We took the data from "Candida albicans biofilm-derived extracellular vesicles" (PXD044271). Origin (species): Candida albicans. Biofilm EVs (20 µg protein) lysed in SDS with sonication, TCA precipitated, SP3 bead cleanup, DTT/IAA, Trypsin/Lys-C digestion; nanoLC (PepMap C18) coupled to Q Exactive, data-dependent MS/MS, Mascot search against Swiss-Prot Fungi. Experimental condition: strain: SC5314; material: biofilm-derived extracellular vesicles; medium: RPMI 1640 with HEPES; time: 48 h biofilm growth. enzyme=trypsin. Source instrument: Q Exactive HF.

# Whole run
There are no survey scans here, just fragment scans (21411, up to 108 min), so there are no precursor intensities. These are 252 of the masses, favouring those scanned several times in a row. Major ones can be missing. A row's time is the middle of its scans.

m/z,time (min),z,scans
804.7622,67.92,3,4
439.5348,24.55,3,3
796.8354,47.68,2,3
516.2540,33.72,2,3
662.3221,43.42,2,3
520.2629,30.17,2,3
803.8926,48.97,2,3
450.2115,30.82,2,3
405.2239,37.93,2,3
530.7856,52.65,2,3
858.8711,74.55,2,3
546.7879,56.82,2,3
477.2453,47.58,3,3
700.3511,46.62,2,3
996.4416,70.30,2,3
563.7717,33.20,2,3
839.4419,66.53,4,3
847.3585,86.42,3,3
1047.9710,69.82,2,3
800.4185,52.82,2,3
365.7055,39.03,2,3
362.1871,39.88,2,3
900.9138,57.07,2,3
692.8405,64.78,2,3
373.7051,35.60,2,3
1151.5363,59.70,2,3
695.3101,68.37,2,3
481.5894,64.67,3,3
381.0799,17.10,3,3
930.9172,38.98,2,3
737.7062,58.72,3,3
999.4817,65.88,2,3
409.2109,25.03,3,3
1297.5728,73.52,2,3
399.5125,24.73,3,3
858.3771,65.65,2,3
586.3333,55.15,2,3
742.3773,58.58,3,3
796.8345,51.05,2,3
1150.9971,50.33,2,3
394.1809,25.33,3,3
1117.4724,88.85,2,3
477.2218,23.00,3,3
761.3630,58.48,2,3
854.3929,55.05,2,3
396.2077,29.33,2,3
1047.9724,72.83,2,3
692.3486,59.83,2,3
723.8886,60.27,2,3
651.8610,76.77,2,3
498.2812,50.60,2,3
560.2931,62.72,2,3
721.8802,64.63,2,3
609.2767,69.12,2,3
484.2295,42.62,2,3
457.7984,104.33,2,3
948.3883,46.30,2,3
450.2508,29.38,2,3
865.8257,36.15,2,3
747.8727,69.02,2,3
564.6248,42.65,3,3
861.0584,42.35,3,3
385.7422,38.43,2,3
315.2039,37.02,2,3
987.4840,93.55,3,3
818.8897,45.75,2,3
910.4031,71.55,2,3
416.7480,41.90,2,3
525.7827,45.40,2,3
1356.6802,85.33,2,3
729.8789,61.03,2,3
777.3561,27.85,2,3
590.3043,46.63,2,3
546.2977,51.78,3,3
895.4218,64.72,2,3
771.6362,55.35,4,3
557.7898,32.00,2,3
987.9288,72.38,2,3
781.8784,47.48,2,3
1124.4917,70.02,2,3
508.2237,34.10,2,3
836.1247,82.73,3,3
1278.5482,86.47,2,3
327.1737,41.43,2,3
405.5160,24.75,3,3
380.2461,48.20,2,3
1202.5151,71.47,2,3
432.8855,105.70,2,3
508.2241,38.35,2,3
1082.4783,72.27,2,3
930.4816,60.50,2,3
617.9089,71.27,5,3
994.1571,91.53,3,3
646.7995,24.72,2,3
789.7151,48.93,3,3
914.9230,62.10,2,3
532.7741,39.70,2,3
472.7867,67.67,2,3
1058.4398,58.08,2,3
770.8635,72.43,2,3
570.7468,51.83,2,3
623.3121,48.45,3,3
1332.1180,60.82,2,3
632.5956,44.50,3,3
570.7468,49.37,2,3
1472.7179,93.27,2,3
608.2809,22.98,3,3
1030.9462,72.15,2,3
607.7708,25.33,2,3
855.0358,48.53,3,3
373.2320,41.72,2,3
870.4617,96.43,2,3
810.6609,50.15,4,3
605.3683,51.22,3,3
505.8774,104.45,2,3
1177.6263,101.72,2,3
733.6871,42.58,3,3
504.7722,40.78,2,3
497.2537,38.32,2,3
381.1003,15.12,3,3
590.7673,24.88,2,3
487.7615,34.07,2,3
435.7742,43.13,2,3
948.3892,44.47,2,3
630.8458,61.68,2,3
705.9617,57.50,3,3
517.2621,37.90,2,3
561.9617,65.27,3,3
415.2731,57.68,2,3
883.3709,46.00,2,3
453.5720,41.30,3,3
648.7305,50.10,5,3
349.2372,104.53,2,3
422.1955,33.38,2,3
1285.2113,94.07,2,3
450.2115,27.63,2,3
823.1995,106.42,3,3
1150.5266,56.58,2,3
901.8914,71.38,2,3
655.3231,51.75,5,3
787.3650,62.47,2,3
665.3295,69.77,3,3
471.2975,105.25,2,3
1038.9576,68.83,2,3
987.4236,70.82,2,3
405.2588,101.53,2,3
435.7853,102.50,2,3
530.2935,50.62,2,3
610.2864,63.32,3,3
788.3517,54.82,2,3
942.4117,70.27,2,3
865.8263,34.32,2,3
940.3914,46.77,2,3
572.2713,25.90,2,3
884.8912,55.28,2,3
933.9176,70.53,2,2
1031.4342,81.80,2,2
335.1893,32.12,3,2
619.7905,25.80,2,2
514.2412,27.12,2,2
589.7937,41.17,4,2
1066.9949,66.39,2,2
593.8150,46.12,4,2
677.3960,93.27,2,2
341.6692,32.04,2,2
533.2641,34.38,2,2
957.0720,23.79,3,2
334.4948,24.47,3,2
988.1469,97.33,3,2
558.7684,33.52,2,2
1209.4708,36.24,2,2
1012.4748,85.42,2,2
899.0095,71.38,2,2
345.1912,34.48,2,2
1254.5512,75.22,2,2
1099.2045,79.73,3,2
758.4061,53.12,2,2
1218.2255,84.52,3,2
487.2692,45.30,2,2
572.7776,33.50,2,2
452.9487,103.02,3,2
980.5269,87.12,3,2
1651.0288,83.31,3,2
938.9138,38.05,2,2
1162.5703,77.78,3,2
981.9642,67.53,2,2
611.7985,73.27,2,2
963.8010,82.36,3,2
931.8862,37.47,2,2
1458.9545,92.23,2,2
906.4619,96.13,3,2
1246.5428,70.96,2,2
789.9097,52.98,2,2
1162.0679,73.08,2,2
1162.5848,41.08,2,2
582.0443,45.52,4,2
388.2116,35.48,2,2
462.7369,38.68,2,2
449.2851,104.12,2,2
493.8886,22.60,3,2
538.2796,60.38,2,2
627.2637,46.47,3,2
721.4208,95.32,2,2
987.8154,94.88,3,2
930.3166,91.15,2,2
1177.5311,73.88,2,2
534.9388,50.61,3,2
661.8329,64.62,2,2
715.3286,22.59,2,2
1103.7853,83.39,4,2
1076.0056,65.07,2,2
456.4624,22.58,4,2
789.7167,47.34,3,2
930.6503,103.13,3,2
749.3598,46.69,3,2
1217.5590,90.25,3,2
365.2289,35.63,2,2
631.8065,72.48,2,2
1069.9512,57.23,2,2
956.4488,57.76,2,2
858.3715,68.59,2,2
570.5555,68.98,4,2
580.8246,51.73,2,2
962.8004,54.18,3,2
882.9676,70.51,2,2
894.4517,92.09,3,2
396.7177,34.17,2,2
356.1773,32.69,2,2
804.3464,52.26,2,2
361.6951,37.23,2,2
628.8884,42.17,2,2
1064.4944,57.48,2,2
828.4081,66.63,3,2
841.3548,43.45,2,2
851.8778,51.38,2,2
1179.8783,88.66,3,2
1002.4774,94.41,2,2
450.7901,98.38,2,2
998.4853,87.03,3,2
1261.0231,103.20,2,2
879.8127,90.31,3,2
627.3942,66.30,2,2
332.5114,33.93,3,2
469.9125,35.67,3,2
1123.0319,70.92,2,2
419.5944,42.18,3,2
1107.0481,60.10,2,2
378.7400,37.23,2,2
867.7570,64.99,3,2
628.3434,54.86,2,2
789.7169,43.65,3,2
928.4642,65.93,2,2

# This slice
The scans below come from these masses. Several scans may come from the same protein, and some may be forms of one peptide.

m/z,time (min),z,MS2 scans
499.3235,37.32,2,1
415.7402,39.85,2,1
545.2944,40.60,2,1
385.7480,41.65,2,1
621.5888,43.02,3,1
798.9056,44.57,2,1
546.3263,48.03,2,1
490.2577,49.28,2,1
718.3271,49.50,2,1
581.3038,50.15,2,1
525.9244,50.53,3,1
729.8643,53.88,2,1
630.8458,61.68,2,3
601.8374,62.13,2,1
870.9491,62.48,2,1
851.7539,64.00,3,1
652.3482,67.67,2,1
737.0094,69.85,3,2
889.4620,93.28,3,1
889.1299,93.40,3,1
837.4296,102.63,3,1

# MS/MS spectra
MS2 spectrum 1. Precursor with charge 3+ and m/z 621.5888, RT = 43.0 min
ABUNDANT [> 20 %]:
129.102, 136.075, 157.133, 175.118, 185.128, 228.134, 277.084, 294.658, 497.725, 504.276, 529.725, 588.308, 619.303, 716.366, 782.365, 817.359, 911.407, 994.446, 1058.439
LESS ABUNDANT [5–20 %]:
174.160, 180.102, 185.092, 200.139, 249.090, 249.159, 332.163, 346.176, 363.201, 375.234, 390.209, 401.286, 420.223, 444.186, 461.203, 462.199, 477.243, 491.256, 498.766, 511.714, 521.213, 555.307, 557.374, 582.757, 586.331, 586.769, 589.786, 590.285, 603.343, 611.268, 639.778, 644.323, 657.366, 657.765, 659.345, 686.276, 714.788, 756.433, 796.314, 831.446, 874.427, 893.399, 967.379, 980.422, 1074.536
Peak assignments: nothing assigned
Best match: unidentified
A peptide near this m/z would explain some peaks: ALM(ox)EYDESLR, charge 2, m/z 621.79; its peaks: 175.118 -> y1 | 185.128 -> b2 | 332.163 -> b3 | 375.234 -> y3 | 461.203 -> b4 | 504.276 -> y4 | 619.303 -> y5 | 782.365 -> y6 | 911.407 -> y7 | 1058.439 -> y8

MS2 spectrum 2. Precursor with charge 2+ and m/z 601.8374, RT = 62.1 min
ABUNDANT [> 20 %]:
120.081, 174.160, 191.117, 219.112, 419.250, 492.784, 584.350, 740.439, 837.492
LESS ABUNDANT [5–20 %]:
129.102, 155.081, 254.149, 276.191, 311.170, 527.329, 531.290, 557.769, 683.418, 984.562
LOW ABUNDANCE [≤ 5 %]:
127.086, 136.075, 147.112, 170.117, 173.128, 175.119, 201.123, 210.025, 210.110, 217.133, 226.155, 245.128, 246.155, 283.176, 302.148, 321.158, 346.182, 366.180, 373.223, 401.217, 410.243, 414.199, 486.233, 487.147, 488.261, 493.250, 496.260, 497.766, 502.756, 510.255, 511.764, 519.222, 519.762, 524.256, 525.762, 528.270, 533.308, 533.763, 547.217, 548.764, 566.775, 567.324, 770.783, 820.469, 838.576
Peak assignments: 120.081 -> F immonium | 127.086 -> internal PG-28 | 155.081 -> internal PG | 175.119 -> y1 | 191.117 -> a2 | 217.133 -> internal FP-28 | 219.112 -> b2 | 245.128 -> internal FP | 246.155 -> y2 | 254.149 -> internal PGV | 302.148 -> internal FPG | 311.170 -> internal PGVG | 366.180 -> b3 | 401.217 -> internal FPGV | 419.250 -> y9^2+ | 492.784 -> y10^2+ | 527.329 -> y5 | 567.324 -> y6-17 | 584.350 -> y6 | 683.418 -> y7 | 740.439 -> y8 | 820.469 -> y9-17 | 837.492 -> y9 | 984.562 -> y10
Best match: AFFPGVGPALAR
Conf.: high, 99%

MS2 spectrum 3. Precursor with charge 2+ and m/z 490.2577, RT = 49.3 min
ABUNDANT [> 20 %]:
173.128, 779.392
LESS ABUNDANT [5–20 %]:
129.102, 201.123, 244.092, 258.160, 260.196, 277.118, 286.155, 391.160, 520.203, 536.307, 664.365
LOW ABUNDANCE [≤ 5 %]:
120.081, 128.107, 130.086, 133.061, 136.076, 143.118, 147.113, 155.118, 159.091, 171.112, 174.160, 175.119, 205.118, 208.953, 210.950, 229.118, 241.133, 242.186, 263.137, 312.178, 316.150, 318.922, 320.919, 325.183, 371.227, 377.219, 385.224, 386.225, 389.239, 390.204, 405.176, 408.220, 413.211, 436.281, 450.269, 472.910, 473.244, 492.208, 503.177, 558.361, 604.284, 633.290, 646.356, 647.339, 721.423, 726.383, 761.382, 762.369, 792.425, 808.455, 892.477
Peak assignments: 120.081 -> F immonium | 129.102 -> y1-18 | 130.086 -> y1-17 | 147.113 -> y1 | 173.128 -> a2 | 201.123 -> b2 | 229.118 -> internal ID | 242.186 -> y2-18 | 244.092 -> internal DQ | 260.196 -> y2 | 277.118 -> internal FE | 316.150 -> b3 | 371.227 -> y3-18 | 389.239 -> y3 | 390.204 -> y6^2+ | 391.160 -> internal DQF | 405.176 -> internal QFE | 520.203 -> internal DQFE | 536.307 -> y4 | 646.356 -> y5-18 | 647.339 -> y5-17 | 664.365 -> y5 | 761.382 -> y6-18 | 762.369 -> y6-17 | 779.392 -> y6 | 892.477 -> y7
Best match: SIDQFEIK
Conf.: high, 99%

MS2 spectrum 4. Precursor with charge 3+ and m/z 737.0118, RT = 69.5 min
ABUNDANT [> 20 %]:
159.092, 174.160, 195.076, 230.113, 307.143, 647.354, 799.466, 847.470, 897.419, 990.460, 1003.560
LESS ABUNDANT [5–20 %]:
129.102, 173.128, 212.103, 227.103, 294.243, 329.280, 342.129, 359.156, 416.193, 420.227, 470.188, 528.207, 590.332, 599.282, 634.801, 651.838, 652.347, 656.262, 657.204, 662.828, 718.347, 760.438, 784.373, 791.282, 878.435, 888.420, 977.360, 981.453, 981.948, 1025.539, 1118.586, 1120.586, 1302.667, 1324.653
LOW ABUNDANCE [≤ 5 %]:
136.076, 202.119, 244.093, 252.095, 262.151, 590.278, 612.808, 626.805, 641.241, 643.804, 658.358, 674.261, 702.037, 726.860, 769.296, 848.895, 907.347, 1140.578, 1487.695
Peak assignments: nothing assigned
Best match: none found

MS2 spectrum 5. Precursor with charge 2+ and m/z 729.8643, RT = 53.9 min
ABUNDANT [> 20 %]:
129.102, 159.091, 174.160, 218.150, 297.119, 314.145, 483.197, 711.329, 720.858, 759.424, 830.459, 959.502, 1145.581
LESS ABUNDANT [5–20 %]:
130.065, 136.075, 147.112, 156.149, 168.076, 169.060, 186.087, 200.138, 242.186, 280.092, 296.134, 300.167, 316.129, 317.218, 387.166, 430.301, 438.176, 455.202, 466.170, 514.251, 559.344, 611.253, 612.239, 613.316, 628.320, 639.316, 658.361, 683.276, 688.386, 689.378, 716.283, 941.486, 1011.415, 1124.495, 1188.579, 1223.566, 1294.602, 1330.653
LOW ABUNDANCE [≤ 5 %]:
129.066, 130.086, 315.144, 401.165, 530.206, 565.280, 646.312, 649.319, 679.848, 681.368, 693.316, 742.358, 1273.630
Peak assignments: 129.102 -> y1-18 | 130.086 -> y1-17 | 147.112 -> y1 | 159.091 -> W immonium | 168.076 -> b2-18 | 169.060 -> b2-17 | 186.087 -> b2 | 200.138 -> y2-18 | 218.150 -> y2 | 296.134 -> b3-18 | 297.119 -> b3-17 | 314.145 -> b3 | 315.144 -> internal QW | 316.129 -> internal WE | 317.218 -> y3 | 387.166 -> internal WEA | 401.165 -> internal EAAE | 430.301 -> y4 | 483.197 -> b4-17 | 559.344 -> y5 | 611.253 -> b5-18 | 612.239 -> b5-17 | 628.320 -> y11-18^2+ | 683.276 -> b6-17 | 688.386 -> y6 | 720.858 -> precursor-18^2+ | 759.424 -> y7 | 830.459 -> y8 | 941.486 -> y9-18 | 959.502 -> y9 | 1011.415 -> b9-18 | 1124.495 -> b10-18 | 1145.581 -> y10 | 1223.566 -> b11-18 | 1273.630 -> y11 | 1294.602 -> b12-18 | 1330.653 -> y12
Best match: QGQWEAAEEIVAK
Conf.: high, 99%

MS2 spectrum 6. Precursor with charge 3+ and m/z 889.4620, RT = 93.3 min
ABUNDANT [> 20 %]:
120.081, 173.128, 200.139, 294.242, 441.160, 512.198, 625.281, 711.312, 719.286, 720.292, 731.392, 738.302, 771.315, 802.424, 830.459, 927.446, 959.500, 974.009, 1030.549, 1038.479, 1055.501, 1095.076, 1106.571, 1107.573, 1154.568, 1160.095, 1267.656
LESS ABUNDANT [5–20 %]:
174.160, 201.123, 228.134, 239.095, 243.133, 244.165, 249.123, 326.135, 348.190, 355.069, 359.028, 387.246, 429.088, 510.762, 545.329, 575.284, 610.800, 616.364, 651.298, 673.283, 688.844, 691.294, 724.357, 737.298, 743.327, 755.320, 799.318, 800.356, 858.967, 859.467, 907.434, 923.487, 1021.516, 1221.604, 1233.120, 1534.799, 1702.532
Peak assignments: 120.081 -> F immonium | 173.128 -> a2 | 201.123 -> b2 | 348.190 -> b3 | 802.424 -> y14^2+ | 858.967 -> y15^2+ | 859.467 -> y15^2+ M+1 | 923.487 -> y16^2+ | 974.009 -> y17^2+ | 1030.549 -> y18^2+ | 1095.076 -> y19^2+ | 1221.604 -> y10 | 1233.120 -> y21^2+
Best match: SIFEELTEIPVSVELASDFLDRR as its M+1 isotope
Conf.: fairly high, 90%

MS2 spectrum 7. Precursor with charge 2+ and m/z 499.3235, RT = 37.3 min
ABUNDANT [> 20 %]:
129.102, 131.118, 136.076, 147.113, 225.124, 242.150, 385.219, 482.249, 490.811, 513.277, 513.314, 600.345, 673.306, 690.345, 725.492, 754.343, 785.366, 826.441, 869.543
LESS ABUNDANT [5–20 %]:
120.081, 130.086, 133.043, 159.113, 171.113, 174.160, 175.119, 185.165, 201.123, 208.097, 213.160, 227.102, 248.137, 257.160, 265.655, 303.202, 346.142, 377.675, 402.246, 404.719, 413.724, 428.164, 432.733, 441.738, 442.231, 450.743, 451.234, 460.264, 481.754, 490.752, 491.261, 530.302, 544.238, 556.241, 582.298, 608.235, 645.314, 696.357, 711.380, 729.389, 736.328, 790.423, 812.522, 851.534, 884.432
Peak assignments: 129.102 -> y1-18 | 130.086 -> y1-17 | 147.113 -> y1 | 242.150 -> b5^2+ | 303.202 -> y3 | 490.811 -> precursor-17^2+ | 725.492 -> y7 | 812.522 -> y8 | 851.534 -> b9 | 869.543 -> y9
Best match: KGSPLLVGVK
Conf.: high, 99%

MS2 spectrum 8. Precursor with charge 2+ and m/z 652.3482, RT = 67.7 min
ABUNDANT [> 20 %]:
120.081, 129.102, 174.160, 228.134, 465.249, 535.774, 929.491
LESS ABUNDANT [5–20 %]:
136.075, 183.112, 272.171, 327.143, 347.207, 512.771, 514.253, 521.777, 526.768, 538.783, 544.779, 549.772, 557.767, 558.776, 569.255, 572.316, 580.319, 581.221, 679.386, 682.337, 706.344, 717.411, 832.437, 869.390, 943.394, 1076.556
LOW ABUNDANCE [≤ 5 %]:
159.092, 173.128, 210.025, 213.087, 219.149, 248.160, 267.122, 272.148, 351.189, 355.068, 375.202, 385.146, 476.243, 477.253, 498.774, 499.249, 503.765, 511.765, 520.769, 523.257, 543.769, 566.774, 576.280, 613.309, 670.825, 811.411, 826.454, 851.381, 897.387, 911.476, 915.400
Peak assignments: 120.081 -> F immonium | 129.102 -> y1-18 | 213.087 -> internal PD | 228.134 -> b3 | 248.160 -> y2 | 347.207 -> a4 | 375.202 -> b4 | 465.249 -> y8^2+ | 538.783 -> y9^2+ | 569.255 -> internal PDLNE | 682.337 -> internal PDLNEL | 717.411 -> y6 | 832.437 -> y7 | 911.476 -> y8-18 | 929.491 -> y8 | 1076.556 -> y9
Best match: AGVFPDLNELTK
Conf.: fairly high, 90%

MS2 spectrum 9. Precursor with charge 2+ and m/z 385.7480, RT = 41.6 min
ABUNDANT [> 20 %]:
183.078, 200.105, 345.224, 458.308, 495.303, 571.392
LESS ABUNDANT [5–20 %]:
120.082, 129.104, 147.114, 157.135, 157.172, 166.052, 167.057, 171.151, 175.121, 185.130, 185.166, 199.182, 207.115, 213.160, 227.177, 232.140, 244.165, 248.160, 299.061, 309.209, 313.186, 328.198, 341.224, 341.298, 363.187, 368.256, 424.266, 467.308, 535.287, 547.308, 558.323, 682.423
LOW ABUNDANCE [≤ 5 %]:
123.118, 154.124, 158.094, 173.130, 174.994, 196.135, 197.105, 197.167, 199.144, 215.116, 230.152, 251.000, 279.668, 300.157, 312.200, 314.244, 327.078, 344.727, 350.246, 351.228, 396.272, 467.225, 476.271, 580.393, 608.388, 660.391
Peak assignments: 158.094 -> y1-17 | 175.121 -> y1 | 183.078 -> b2-17 | 199.182 -> internal LI-28 | 200.105 -> b2 | 215.116 -> y2-17 | 227.177 -> internal LI | 232.140 -> y2 | 313.186 -> b3 | 328.198 -> y3-17 | 345.224 -> y3 | 458.308 -> y4 | 571.392 -> y5 | 682.423 -> y6-17
Best match: AQLIIGR
Conf.: fairly high, 95%
Probably co-isolated: GRPLAIALDTK, charge 3, m/z 385.57; its peaks: 147.114 -> y1 | 248.160 -> y2 | 363.187 -> y3 | 424.266 -> b4 | 476.271 -> y4 | 495.303 -> b5 | 547.308 -> y5 | 608.388 -> b6 | 660.391 -> y6

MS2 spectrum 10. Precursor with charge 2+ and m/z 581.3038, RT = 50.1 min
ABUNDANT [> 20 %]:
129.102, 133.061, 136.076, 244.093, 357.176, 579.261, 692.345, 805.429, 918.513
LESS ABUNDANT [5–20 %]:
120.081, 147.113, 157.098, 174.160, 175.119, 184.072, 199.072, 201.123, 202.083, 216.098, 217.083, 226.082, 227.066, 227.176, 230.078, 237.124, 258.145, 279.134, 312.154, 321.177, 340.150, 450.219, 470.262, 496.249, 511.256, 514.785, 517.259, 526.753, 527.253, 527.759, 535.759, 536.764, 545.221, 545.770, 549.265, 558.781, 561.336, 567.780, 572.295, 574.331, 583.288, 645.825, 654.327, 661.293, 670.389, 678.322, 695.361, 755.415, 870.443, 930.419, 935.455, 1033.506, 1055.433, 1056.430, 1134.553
Peak assignments: 129.102 -> y1-18 | 147.113 -> y1 | 199.072 -> internal ES-18 | 216.098 -> a2 | 217.083 -> internal ES | 226.082 -> b2-18 | 227.066 -> b2-17 | 227.176 -> internal LL | 244.093 -> b2 | 321.177 -> y3 | 340.150 -> b3-17 | 357.176 -> b3 | 450.219 -> y4 | 470.262 -> b4 | 514.785 -> y9-18^2+ | 572.295 -> precursor-18^2+ | 579.261 -> y5 | 692.345 -> y6 | 695.361 -> b6-17 | 805.429 -> y7 | 918.513 -> y8
Best match: DQLLLEESSK
Conf.: high, 99%

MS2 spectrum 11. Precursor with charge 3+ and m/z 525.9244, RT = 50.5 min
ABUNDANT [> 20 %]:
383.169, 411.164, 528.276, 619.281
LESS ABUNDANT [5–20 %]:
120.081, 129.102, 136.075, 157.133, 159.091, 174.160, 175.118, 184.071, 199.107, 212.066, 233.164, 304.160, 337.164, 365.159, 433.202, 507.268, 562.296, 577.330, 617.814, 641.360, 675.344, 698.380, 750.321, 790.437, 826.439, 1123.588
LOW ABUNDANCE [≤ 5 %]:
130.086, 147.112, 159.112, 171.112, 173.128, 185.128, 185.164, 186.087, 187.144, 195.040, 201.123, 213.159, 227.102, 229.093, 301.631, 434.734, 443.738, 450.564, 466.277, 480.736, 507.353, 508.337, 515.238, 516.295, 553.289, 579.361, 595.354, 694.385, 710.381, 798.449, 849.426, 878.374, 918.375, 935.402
Peak assignments: 159.091 -> W immonium | 175.118 -> y1 | 301.631 -> y4-17^2+ | 304.160 -> y2 | 433.202 -> y3 | 528.276 -> b4 | 619.281 -> y4 | 641.360 -> b5 | 698.380 -> b6 | 750.321 -> y5 | 798.449 -> a7 | 826.439 -> b7 | 878.374 -> y6 | 918.375 -> y7-17 | 935.402 -> y7
Best match: RLEEIGQMWEER
Conf.: high, 99%

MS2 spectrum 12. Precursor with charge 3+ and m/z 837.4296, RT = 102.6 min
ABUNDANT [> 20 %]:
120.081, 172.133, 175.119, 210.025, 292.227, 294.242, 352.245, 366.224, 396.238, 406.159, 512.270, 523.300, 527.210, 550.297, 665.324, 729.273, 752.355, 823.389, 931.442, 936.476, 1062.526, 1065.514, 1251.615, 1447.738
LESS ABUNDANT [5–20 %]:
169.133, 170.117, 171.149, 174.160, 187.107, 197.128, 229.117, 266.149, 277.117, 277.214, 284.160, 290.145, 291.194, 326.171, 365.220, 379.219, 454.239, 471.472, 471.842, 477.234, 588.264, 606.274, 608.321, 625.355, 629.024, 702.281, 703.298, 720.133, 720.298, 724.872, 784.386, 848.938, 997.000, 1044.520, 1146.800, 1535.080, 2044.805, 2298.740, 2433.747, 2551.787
Peak assignments: 120.081 -> F immonium | 169.133 -> internal PV-28 | 175.119 -> y1 | 187.107 -> internal VS | 197.128 -> internal PV | 229.117 -> internal VE | 266.149 -> internal PVS-18 | 277.117 -> internal FE | 284.160 -> internal PVS | 290.145 -> y2 | 406.159 -> internal FEE | 477.234 -> b4 | 512.270 -> internal PVSVE | 550.297 -> y4 | 588.264 -> b5-18 | 606.274 -> b5 | 625.355 -> internal PVSVEL | 665.324 -> y5 | 752.355 -> y6 | 823.389 -> y7 | 931.442 -> b8-18 | 936.476 -> y8 | 1044.520 -> b9-18 | 1062.526 -> b9 | 1065.514 -> y9 | 1251.615 -> y11 | 1447.738 -> y13
Best match: SIFEELTEIPVSVELASDFLDR as its M+1 isotope
Conf.: high, 99%

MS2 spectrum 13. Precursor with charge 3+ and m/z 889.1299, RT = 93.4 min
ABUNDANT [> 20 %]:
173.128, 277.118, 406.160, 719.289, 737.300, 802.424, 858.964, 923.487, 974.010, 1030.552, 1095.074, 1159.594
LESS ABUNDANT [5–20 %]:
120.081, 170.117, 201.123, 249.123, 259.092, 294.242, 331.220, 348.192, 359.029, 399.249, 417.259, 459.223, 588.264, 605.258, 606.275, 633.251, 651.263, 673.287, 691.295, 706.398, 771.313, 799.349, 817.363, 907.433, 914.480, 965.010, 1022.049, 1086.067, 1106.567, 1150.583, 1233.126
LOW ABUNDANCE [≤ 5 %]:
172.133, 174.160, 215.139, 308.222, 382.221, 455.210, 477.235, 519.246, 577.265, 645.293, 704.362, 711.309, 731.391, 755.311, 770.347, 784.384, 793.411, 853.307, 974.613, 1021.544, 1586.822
Peak assignments: 120.081 -> F immonium | 173.128 -> a2 | 201.123 -> b2 | 215.139 -> internal LT | 249.123 -> internal FE-28 | 259.092 -> internal EE | 277.118 -> internal FE | 331.220 -> y2 | 348.192 -> b3 | 406.160 -> internal FEE | 459.223 -> b4-18 | 477.235 -> b4 | 519.246 -> internal IFEE | 588.264 -> b5-18 | 606.275 -> b5 | 704.362 -> y12^2+ | 706.398 -> y5 | 802.424 -> y14^2+ | 858.964 -> y15^2+ | 914.480 -> y16-18^2+ | 923.487 -> y16^2+ | 965.010 -> y17-18^2+ | 974.010 -> y17^2+ | 1021.544 -> y18-18^2+ | 1022.049 -> y18-18^2+ M+1 | 1030.552 -> y18^2+ | 1086.067 -> y19-18^2+ | 1095.074 -> y19^2+ | 1150.583 -> y20-18^2+ | 1159.594 -> b10 | 1233.126 -> y21^2+ | 1586.822 -> y14-17
Best match: SIFEELTEIPVSVELASDFLDRR
Conf.: high, 99%

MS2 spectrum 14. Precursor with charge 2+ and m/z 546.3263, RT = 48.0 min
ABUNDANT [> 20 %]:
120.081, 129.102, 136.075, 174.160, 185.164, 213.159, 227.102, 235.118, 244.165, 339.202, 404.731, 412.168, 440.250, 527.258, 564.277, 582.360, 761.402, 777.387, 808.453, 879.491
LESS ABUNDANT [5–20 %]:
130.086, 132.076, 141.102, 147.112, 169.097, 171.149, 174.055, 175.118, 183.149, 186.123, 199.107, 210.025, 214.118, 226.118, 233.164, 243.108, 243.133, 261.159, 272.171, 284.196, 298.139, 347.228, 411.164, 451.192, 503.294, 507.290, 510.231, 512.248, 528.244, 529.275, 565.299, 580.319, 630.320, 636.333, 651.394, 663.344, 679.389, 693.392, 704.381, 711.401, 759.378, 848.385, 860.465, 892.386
Peak assignments: 129.102 -> y1-18 | 130.086 -> y1-17 | 141.102 -> internal AP-28 | 147.112 -> y1 | 169.097 -> internal AP | 185.164 -> a2 | 199.107 -> internal PE-28 | 213.159 -> b2 | 226.118 -> internal PQ | 227.102 -> internal PE | 244.165 -> y2 | 284.196 -> b3 | 298.139 -> internal APE | 339.202 -> internal PQL | 404.731 -> y7^2+ | 440.250 -> y8^2+ | 565.299 -> internal PEPQL | 582.360 -> y5 | 693.392 -> y6-18 | 711.401 -> y6 | 808.453 -> y7 | 879.491 -> y8
Best match: LVAPEPQLPK
Conf.: fairly high, 95%

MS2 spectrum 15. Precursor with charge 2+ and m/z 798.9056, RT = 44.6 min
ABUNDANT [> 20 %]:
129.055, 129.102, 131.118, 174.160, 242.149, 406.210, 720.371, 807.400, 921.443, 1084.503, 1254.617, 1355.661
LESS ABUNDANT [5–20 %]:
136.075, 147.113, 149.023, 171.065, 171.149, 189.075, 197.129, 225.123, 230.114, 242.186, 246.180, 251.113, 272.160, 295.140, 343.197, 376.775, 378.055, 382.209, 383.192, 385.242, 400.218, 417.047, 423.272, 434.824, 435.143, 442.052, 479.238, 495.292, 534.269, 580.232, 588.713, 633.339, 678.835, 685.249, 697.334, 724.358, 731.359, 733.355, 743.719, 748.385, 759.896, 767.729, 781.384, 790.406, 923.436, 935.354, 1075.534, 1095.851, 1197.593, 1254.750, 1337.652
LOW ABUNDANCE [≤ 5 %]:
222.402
Peak assignments: 129.102 -> y1-18 | 136.075 -> Y immonium | 147.113 -> y1 | 225.123 -> b2-17 | 230.114 -> internal QT | 242.149 -> b2 | 246.180 -> y2 | 272.160 -> internal TGL | 343.197 -> b3 | 382.209 -> b4-18 | 383.192 -> b4-17 | 400.218 -> b4 | 406.210 -> y3 | 495.292 -> b5-18 | 534.269 -> y4 | 633.339 -> y5 | 720.371 -> y6 | 733.355 -> y13-18^2+ | 790.406 -> b7 | 807.400 -> y7 | 921.443 -> y8 | 1084.503 -> y9 | 1197.593 -> y10 | 1254.617 -> y11 | 1337.652 -> y12-18 | 1355.661 -> y12
Best match: LQTGLYNSSVQC(cam)VK
Conf.: high, 99%

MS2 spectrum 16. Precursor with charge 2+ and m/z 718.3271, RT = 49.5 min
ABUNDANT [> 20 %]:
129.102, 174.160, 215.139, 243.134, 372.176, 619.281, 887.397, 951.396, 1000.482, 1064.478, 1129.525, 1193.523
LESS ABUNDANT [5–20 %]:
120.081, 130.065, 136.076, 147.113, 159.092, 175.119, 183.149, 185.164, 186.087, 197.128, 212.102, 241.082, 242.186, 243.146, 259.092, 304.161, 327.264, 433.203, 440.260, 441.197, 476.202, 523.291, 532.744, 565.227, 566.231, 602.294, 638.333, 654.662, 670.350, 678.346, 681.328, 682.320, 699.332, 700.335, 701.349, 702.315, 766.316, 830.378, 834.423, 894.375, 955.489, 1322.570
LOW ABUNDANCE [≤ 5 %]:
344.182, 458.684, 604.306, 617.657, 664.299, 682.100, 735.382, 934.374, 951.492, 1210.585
Relative to scan 11, this peptide measures about 140.11 Da lighter. The peaks in common include that scan's y1, y2, y3 and y4.
Peak assignments: 159.092 -> W immonium | 175.119 -> y1 | 186.087 -> internal GQ | 215.139 -> a2 | 241.082 -> internal EE-18 | 243.134 -> b2 | 259.092 -> internal EE | 304.161 -> y2 | 344.182 -> a3 | 372.176 -> b3 | 433.203 -> y3 | 476.202 -> y7^2+ | 532.744 -> y8^2+ | 619.281 -> y4 | 702.315 -> y5-64 | 766.316 -> y5 | 830.378 -> y6-64 | 887.397 -> y7-64 | 894.375 -> y6 | 934.374 -> y7-17 | 951.396 -> y7 | 1000.482 -> y8-64 | 1064.478 -> y8 | 1129.525 -> y9-64 | 1193.523 -> y9 | 1322.570 -> y10
Best match: LEEIGQM(ox)WEER
Conf.: high, 99%

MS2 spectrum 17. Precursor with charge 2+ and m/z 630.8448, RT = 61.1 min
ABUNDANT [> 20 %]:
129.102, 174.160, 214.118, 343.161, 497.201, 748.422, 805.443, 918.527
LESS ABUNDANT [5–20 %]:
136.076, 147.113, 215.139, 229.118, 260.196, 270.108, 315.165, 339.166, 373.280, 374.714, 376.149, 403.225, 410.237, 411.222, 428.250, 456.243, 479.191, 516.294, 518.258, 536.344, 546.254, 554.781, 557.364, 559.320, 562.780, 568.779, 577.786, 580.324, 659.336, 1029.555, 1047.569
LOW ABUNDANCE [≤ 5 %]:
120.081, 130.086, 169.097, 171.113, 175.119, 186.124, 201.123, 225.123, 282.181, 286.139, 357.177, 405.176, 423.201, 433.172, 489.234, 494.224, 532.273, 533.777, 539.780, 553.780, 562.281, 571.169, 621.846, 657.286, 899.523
Peak assignments: 129.102 -> y1-18 | 130.086 -> y1-17 | 136.076 -> Y immonium | 147.113 -> y1 | 171.113 -> internal LG | 186.124 -> a3 | 201.123 -> internal VE-28 | 214.118 -> b3 | 229.118 -> internal VE | 260.196 -> y2 | 270.108 -> internal GPD | 286.139 -> internal GVE | 315.165 -> a4 | 343.161 -> b4 | 373.280 -> y3 | 374.714 -> y6^2+ | 376.149 -> internal PDY | 403.225 -> y7^2+ | 428.250 -> a5 | 433.172 -> internal GPDY | 456.243 -> b5 | 489.234 -> internal PDYI | 536.344 -> y4 | 748.422 -> y6 | 805.443 -> y7 | 918.527 -> y8 | 1029.555 -> y9-18 | 1047.569 -> y9
Best match: GGVELGPDYILK
Conf.: high, 99%

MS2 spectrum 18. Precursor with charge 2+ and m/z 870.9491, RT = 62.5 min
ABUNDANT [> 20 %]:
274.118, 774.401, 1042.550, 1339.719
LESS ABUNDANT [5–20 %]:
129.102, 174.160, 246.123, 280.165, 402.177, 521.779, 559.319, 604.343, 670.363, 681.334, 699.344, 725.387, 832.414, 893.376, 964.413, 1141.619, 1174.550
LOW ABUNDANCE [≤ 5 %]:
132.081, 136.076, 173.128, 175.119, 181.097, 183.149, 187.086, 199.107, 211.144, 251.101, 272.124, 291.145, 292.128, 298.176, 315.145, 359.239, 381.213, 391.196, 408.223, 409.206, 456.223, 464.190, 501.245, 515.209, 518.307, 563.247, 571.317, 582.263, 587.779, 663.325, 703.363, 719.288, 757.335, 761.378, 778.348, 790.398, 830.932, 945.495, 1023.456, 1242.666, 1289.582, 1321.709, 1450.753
Peak assignments: 175.119 -> y1 | 181.097 -> internal PT-18 | 183.149 -> internal PI-28 | 199.107 -> internal PT | 211.144 -> internal PI | 246.123 -> a2 | 274.118 -> b2 | 280.165 -> internal PTV-18 | 298.176 -> internal PTV | 315.145 -> internal WQ | 359.239 -> y3 | 402.177 -> b3 | 521.779 -> y10^2+ | 559.319 -> y5 | 571.317 -> y11^2+ | 582.263 -> b5-18 | 670.363 -> y13^2+ | 681.334 -> b6-18 | 699.344 -> b6 | 725.387 -> y14-18^2+ | 761.378 -> y7 | 832.414 -> y8 | 945.495 -> y9 | 1042.550 -> y10 | 1141.619 -> y11 | 1242.666 -> y12 | 1321.709 -> y13-18 | 1339.719 -> y13 | 1450.753 -> y14-17
Best match: SWQPTVPIASDAELAR
Conf.: high, 99%
Probably co-isolated: GVDYQPGGSSELEDPLADTNVC(cam)ER, charge 3, m/z 870.05; its peaks: 272.124 -> b3 | 464.190 -> y3 | 563.247 -> b5 | 778.348 -> y6 | 893.376 -> y7 | 964.413 -> y8 | 1174.550 -> y10 | 1289.582 -> y11

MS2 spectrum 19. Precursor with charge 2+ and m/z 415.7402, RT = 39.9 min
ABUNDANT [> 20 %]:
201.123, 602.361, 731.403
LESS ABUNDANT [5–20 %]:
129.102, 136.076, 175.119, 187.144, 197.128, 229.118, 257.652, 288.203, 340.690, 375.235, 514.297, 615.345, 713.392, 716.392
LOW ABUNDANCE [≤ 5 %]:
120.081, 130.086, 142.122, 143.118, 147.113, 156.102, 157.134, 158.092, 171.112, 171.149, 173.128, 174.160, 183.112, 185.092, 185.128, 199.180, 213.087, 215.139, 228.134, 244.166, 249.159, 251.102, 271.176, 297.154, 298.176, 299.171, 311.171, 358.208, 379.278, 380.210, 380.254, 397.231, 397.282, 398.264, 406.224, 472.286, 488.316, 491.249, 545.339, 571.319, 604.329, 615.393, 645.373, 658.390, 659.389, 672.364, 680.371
Peak assignments: 143.118 -> internal GL-28 | 158.092 -> y1-17 | 171.112 -> internal GL | 175.119 -> y1 | 201.123 -> a2 | 228.134 -> internal GGL | 229.118 -> b2 | 271.176 -> y2-17 | 288.203 -> y2 | 358.208 -> y3-17 | 375.235 -> y3 | 488.316 -> y4 | 545.339 -> y5 | 602.361 -> y6 | 713.392 -> y7-18 | 731.403 -> y7
Best match: VEGGLSLR
Conf.: high, 99%

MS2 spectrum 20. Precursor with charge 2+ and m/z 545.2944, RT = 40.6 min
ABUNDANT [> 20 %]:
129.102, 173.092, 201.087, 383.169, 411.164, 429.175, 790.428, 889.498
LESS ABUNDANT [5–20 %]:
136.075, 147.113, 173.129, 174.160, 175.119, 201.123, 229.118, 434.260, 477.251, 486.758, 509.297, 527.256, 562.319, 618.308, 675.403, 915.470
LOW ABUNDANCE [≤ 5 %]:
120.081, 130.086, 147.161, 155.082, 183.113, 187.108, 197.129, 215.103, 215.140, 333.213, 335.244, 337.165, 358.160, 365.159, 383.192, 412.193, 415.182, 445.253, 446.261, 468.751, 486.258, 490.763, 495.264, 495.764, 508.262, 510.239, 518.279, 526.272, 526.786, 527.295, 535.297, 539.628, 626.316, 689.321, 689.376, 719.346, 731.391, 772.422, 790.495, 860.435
Peak assignments: 129.102 -> y1-18 | 130.086 -> y1-17 | 147.113 -> y1 | 173.092 -> a2 | 201.087 -> b2 | 333.213 -> y3 | 415.182 -> b4 | 434.260 -> y4 | 445.253 -> y8^2+ | 562.319 -> y5 | 675.403 -> y6 | 772.422 -> y7-18 | 790.428 -> y7 | 889.498 -> y8
Best match: AEVDLQTSVK
Conf.: high, 99%

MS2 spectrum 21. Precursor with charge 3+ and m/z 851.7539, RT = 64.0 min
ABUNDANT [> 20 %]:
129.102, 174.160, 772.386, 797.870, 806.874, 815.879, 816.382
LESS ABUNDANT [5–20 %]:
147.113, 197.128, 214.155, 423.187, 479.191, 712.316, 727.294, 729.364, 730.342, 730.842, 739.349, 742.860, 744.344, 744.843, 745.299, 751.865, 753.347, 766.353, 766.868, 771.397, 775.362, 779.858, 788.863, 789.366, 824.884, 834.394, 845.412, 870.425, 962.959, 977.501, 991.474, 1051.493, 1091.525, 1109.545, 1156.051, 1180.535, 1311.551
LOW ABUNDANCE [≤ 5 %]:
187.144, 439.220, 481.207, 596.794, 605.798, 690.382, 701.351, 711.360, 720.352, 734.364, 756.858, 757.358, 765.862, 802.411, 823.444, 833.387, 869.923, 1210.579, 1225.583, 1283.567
Peak assignments: 129.102 -> y1-18 | 147.113 -> y1 | 214.155 -> a2 | 439.220 -> y3 | 711.360 -> y12^2+ | 712.316 -> y6 | 742.860 -> b13-17^2+ | 845.412 -> precursor-18^3+ | 869.923 -> y15^2+ | 870.425 -> y15^2+ M+1 | 962.959 -> y16^2+ | 991.474 -> y17^2+ | 1051.493 -> y9 | 1091.525 -> y19^2+ | 1156.051 -> y20^2+ | 1180.535 -> y10
Best match: QIESLGWTTDLKEPLEGTDYEK as its M+1 isotope
Conf.: high, 98%

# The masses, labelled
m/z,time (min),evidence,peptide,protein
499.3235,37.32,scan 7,KGSPLLVGVK,GFA1
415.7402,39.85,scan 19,VEGGLSLR,CAR1
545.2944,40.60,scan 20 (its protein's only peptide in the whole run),AEVDLQTSVK,SLA2 (rests on one peptide)
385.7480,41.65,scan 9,AQLIIGR,HGT1
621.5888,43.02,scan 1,no label,-
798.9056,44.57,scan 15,LQTGLYNSSVQC(cam)VK,CRC1
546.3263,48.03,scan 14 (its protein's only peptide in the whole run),LVAPEPQLPK,CBF5 (rests on one peptide)
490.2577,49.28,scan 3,SIDQFEIK,CRC1
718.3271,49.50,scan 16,LEEIGQM(ox)WEER,HGT1
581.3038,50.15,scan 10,DQLLLEESSK,HGT1
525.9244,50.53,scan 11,RLEEIGQMWEER,HGT1
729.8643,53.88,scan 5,QGQWEAAEEIVAK,HGT1
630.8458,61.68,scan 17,GGVELGPDYILK,CAR1
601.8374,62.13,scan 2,AFFPGVGPALAR,CRC1
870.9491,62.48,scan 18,SWQPTVPIASDAELAR,HGT1
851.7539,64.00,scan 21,QIESLGWTTDLKEPLEGTDYEK as its M+1 isotope,CAR1
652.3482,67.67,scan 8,AGVFPDLNELTK,GFA1
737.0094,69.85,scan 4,no label,-
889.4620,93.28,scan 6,SIFEELTEIPVSVELASDFLDRR as its M+1 isotope,GFA1
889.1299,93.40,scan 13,SIFEELTEIPVSVELASDFLDRR,GFA1
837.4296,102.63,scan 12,SIFEELTEIPVSVELASDFLDR as its M+1 isotope,GFA1

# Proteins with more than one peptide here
- Scans 2, 3 and 15: 3 peptides of Mitochondrial thiamine pyrophosphate carrier 1 (CRC1, Q5A967). These scans cover residues 39-52, 99-106 and 250-261 of its 284 residues.
- Scans 5, 9, 10, 11, 16 and 18: 6 peptides of High-affinity glucose transporter 1 (HGT1, A0A1D8PCL1). These scans cover residues 123-129, 221-233, 254-263, 486-497 and 505-520 of its 545 residues.
- Scans 6, 7, 8, 12 and 13: 4 peptides of Glutamine--fructose-6-phosphate aminotransferase [isomerizing] (GFA1, P53704). These scans cover residues 168-179, 207-216 and 416-438 of its 713 residues.
- Scans 17, 19 and 21: 3 peptides of Arginase (CAR1, A0A1D8PP00). These scans cover residues 28-39, 45-66 and 256-263 of its 317 residues.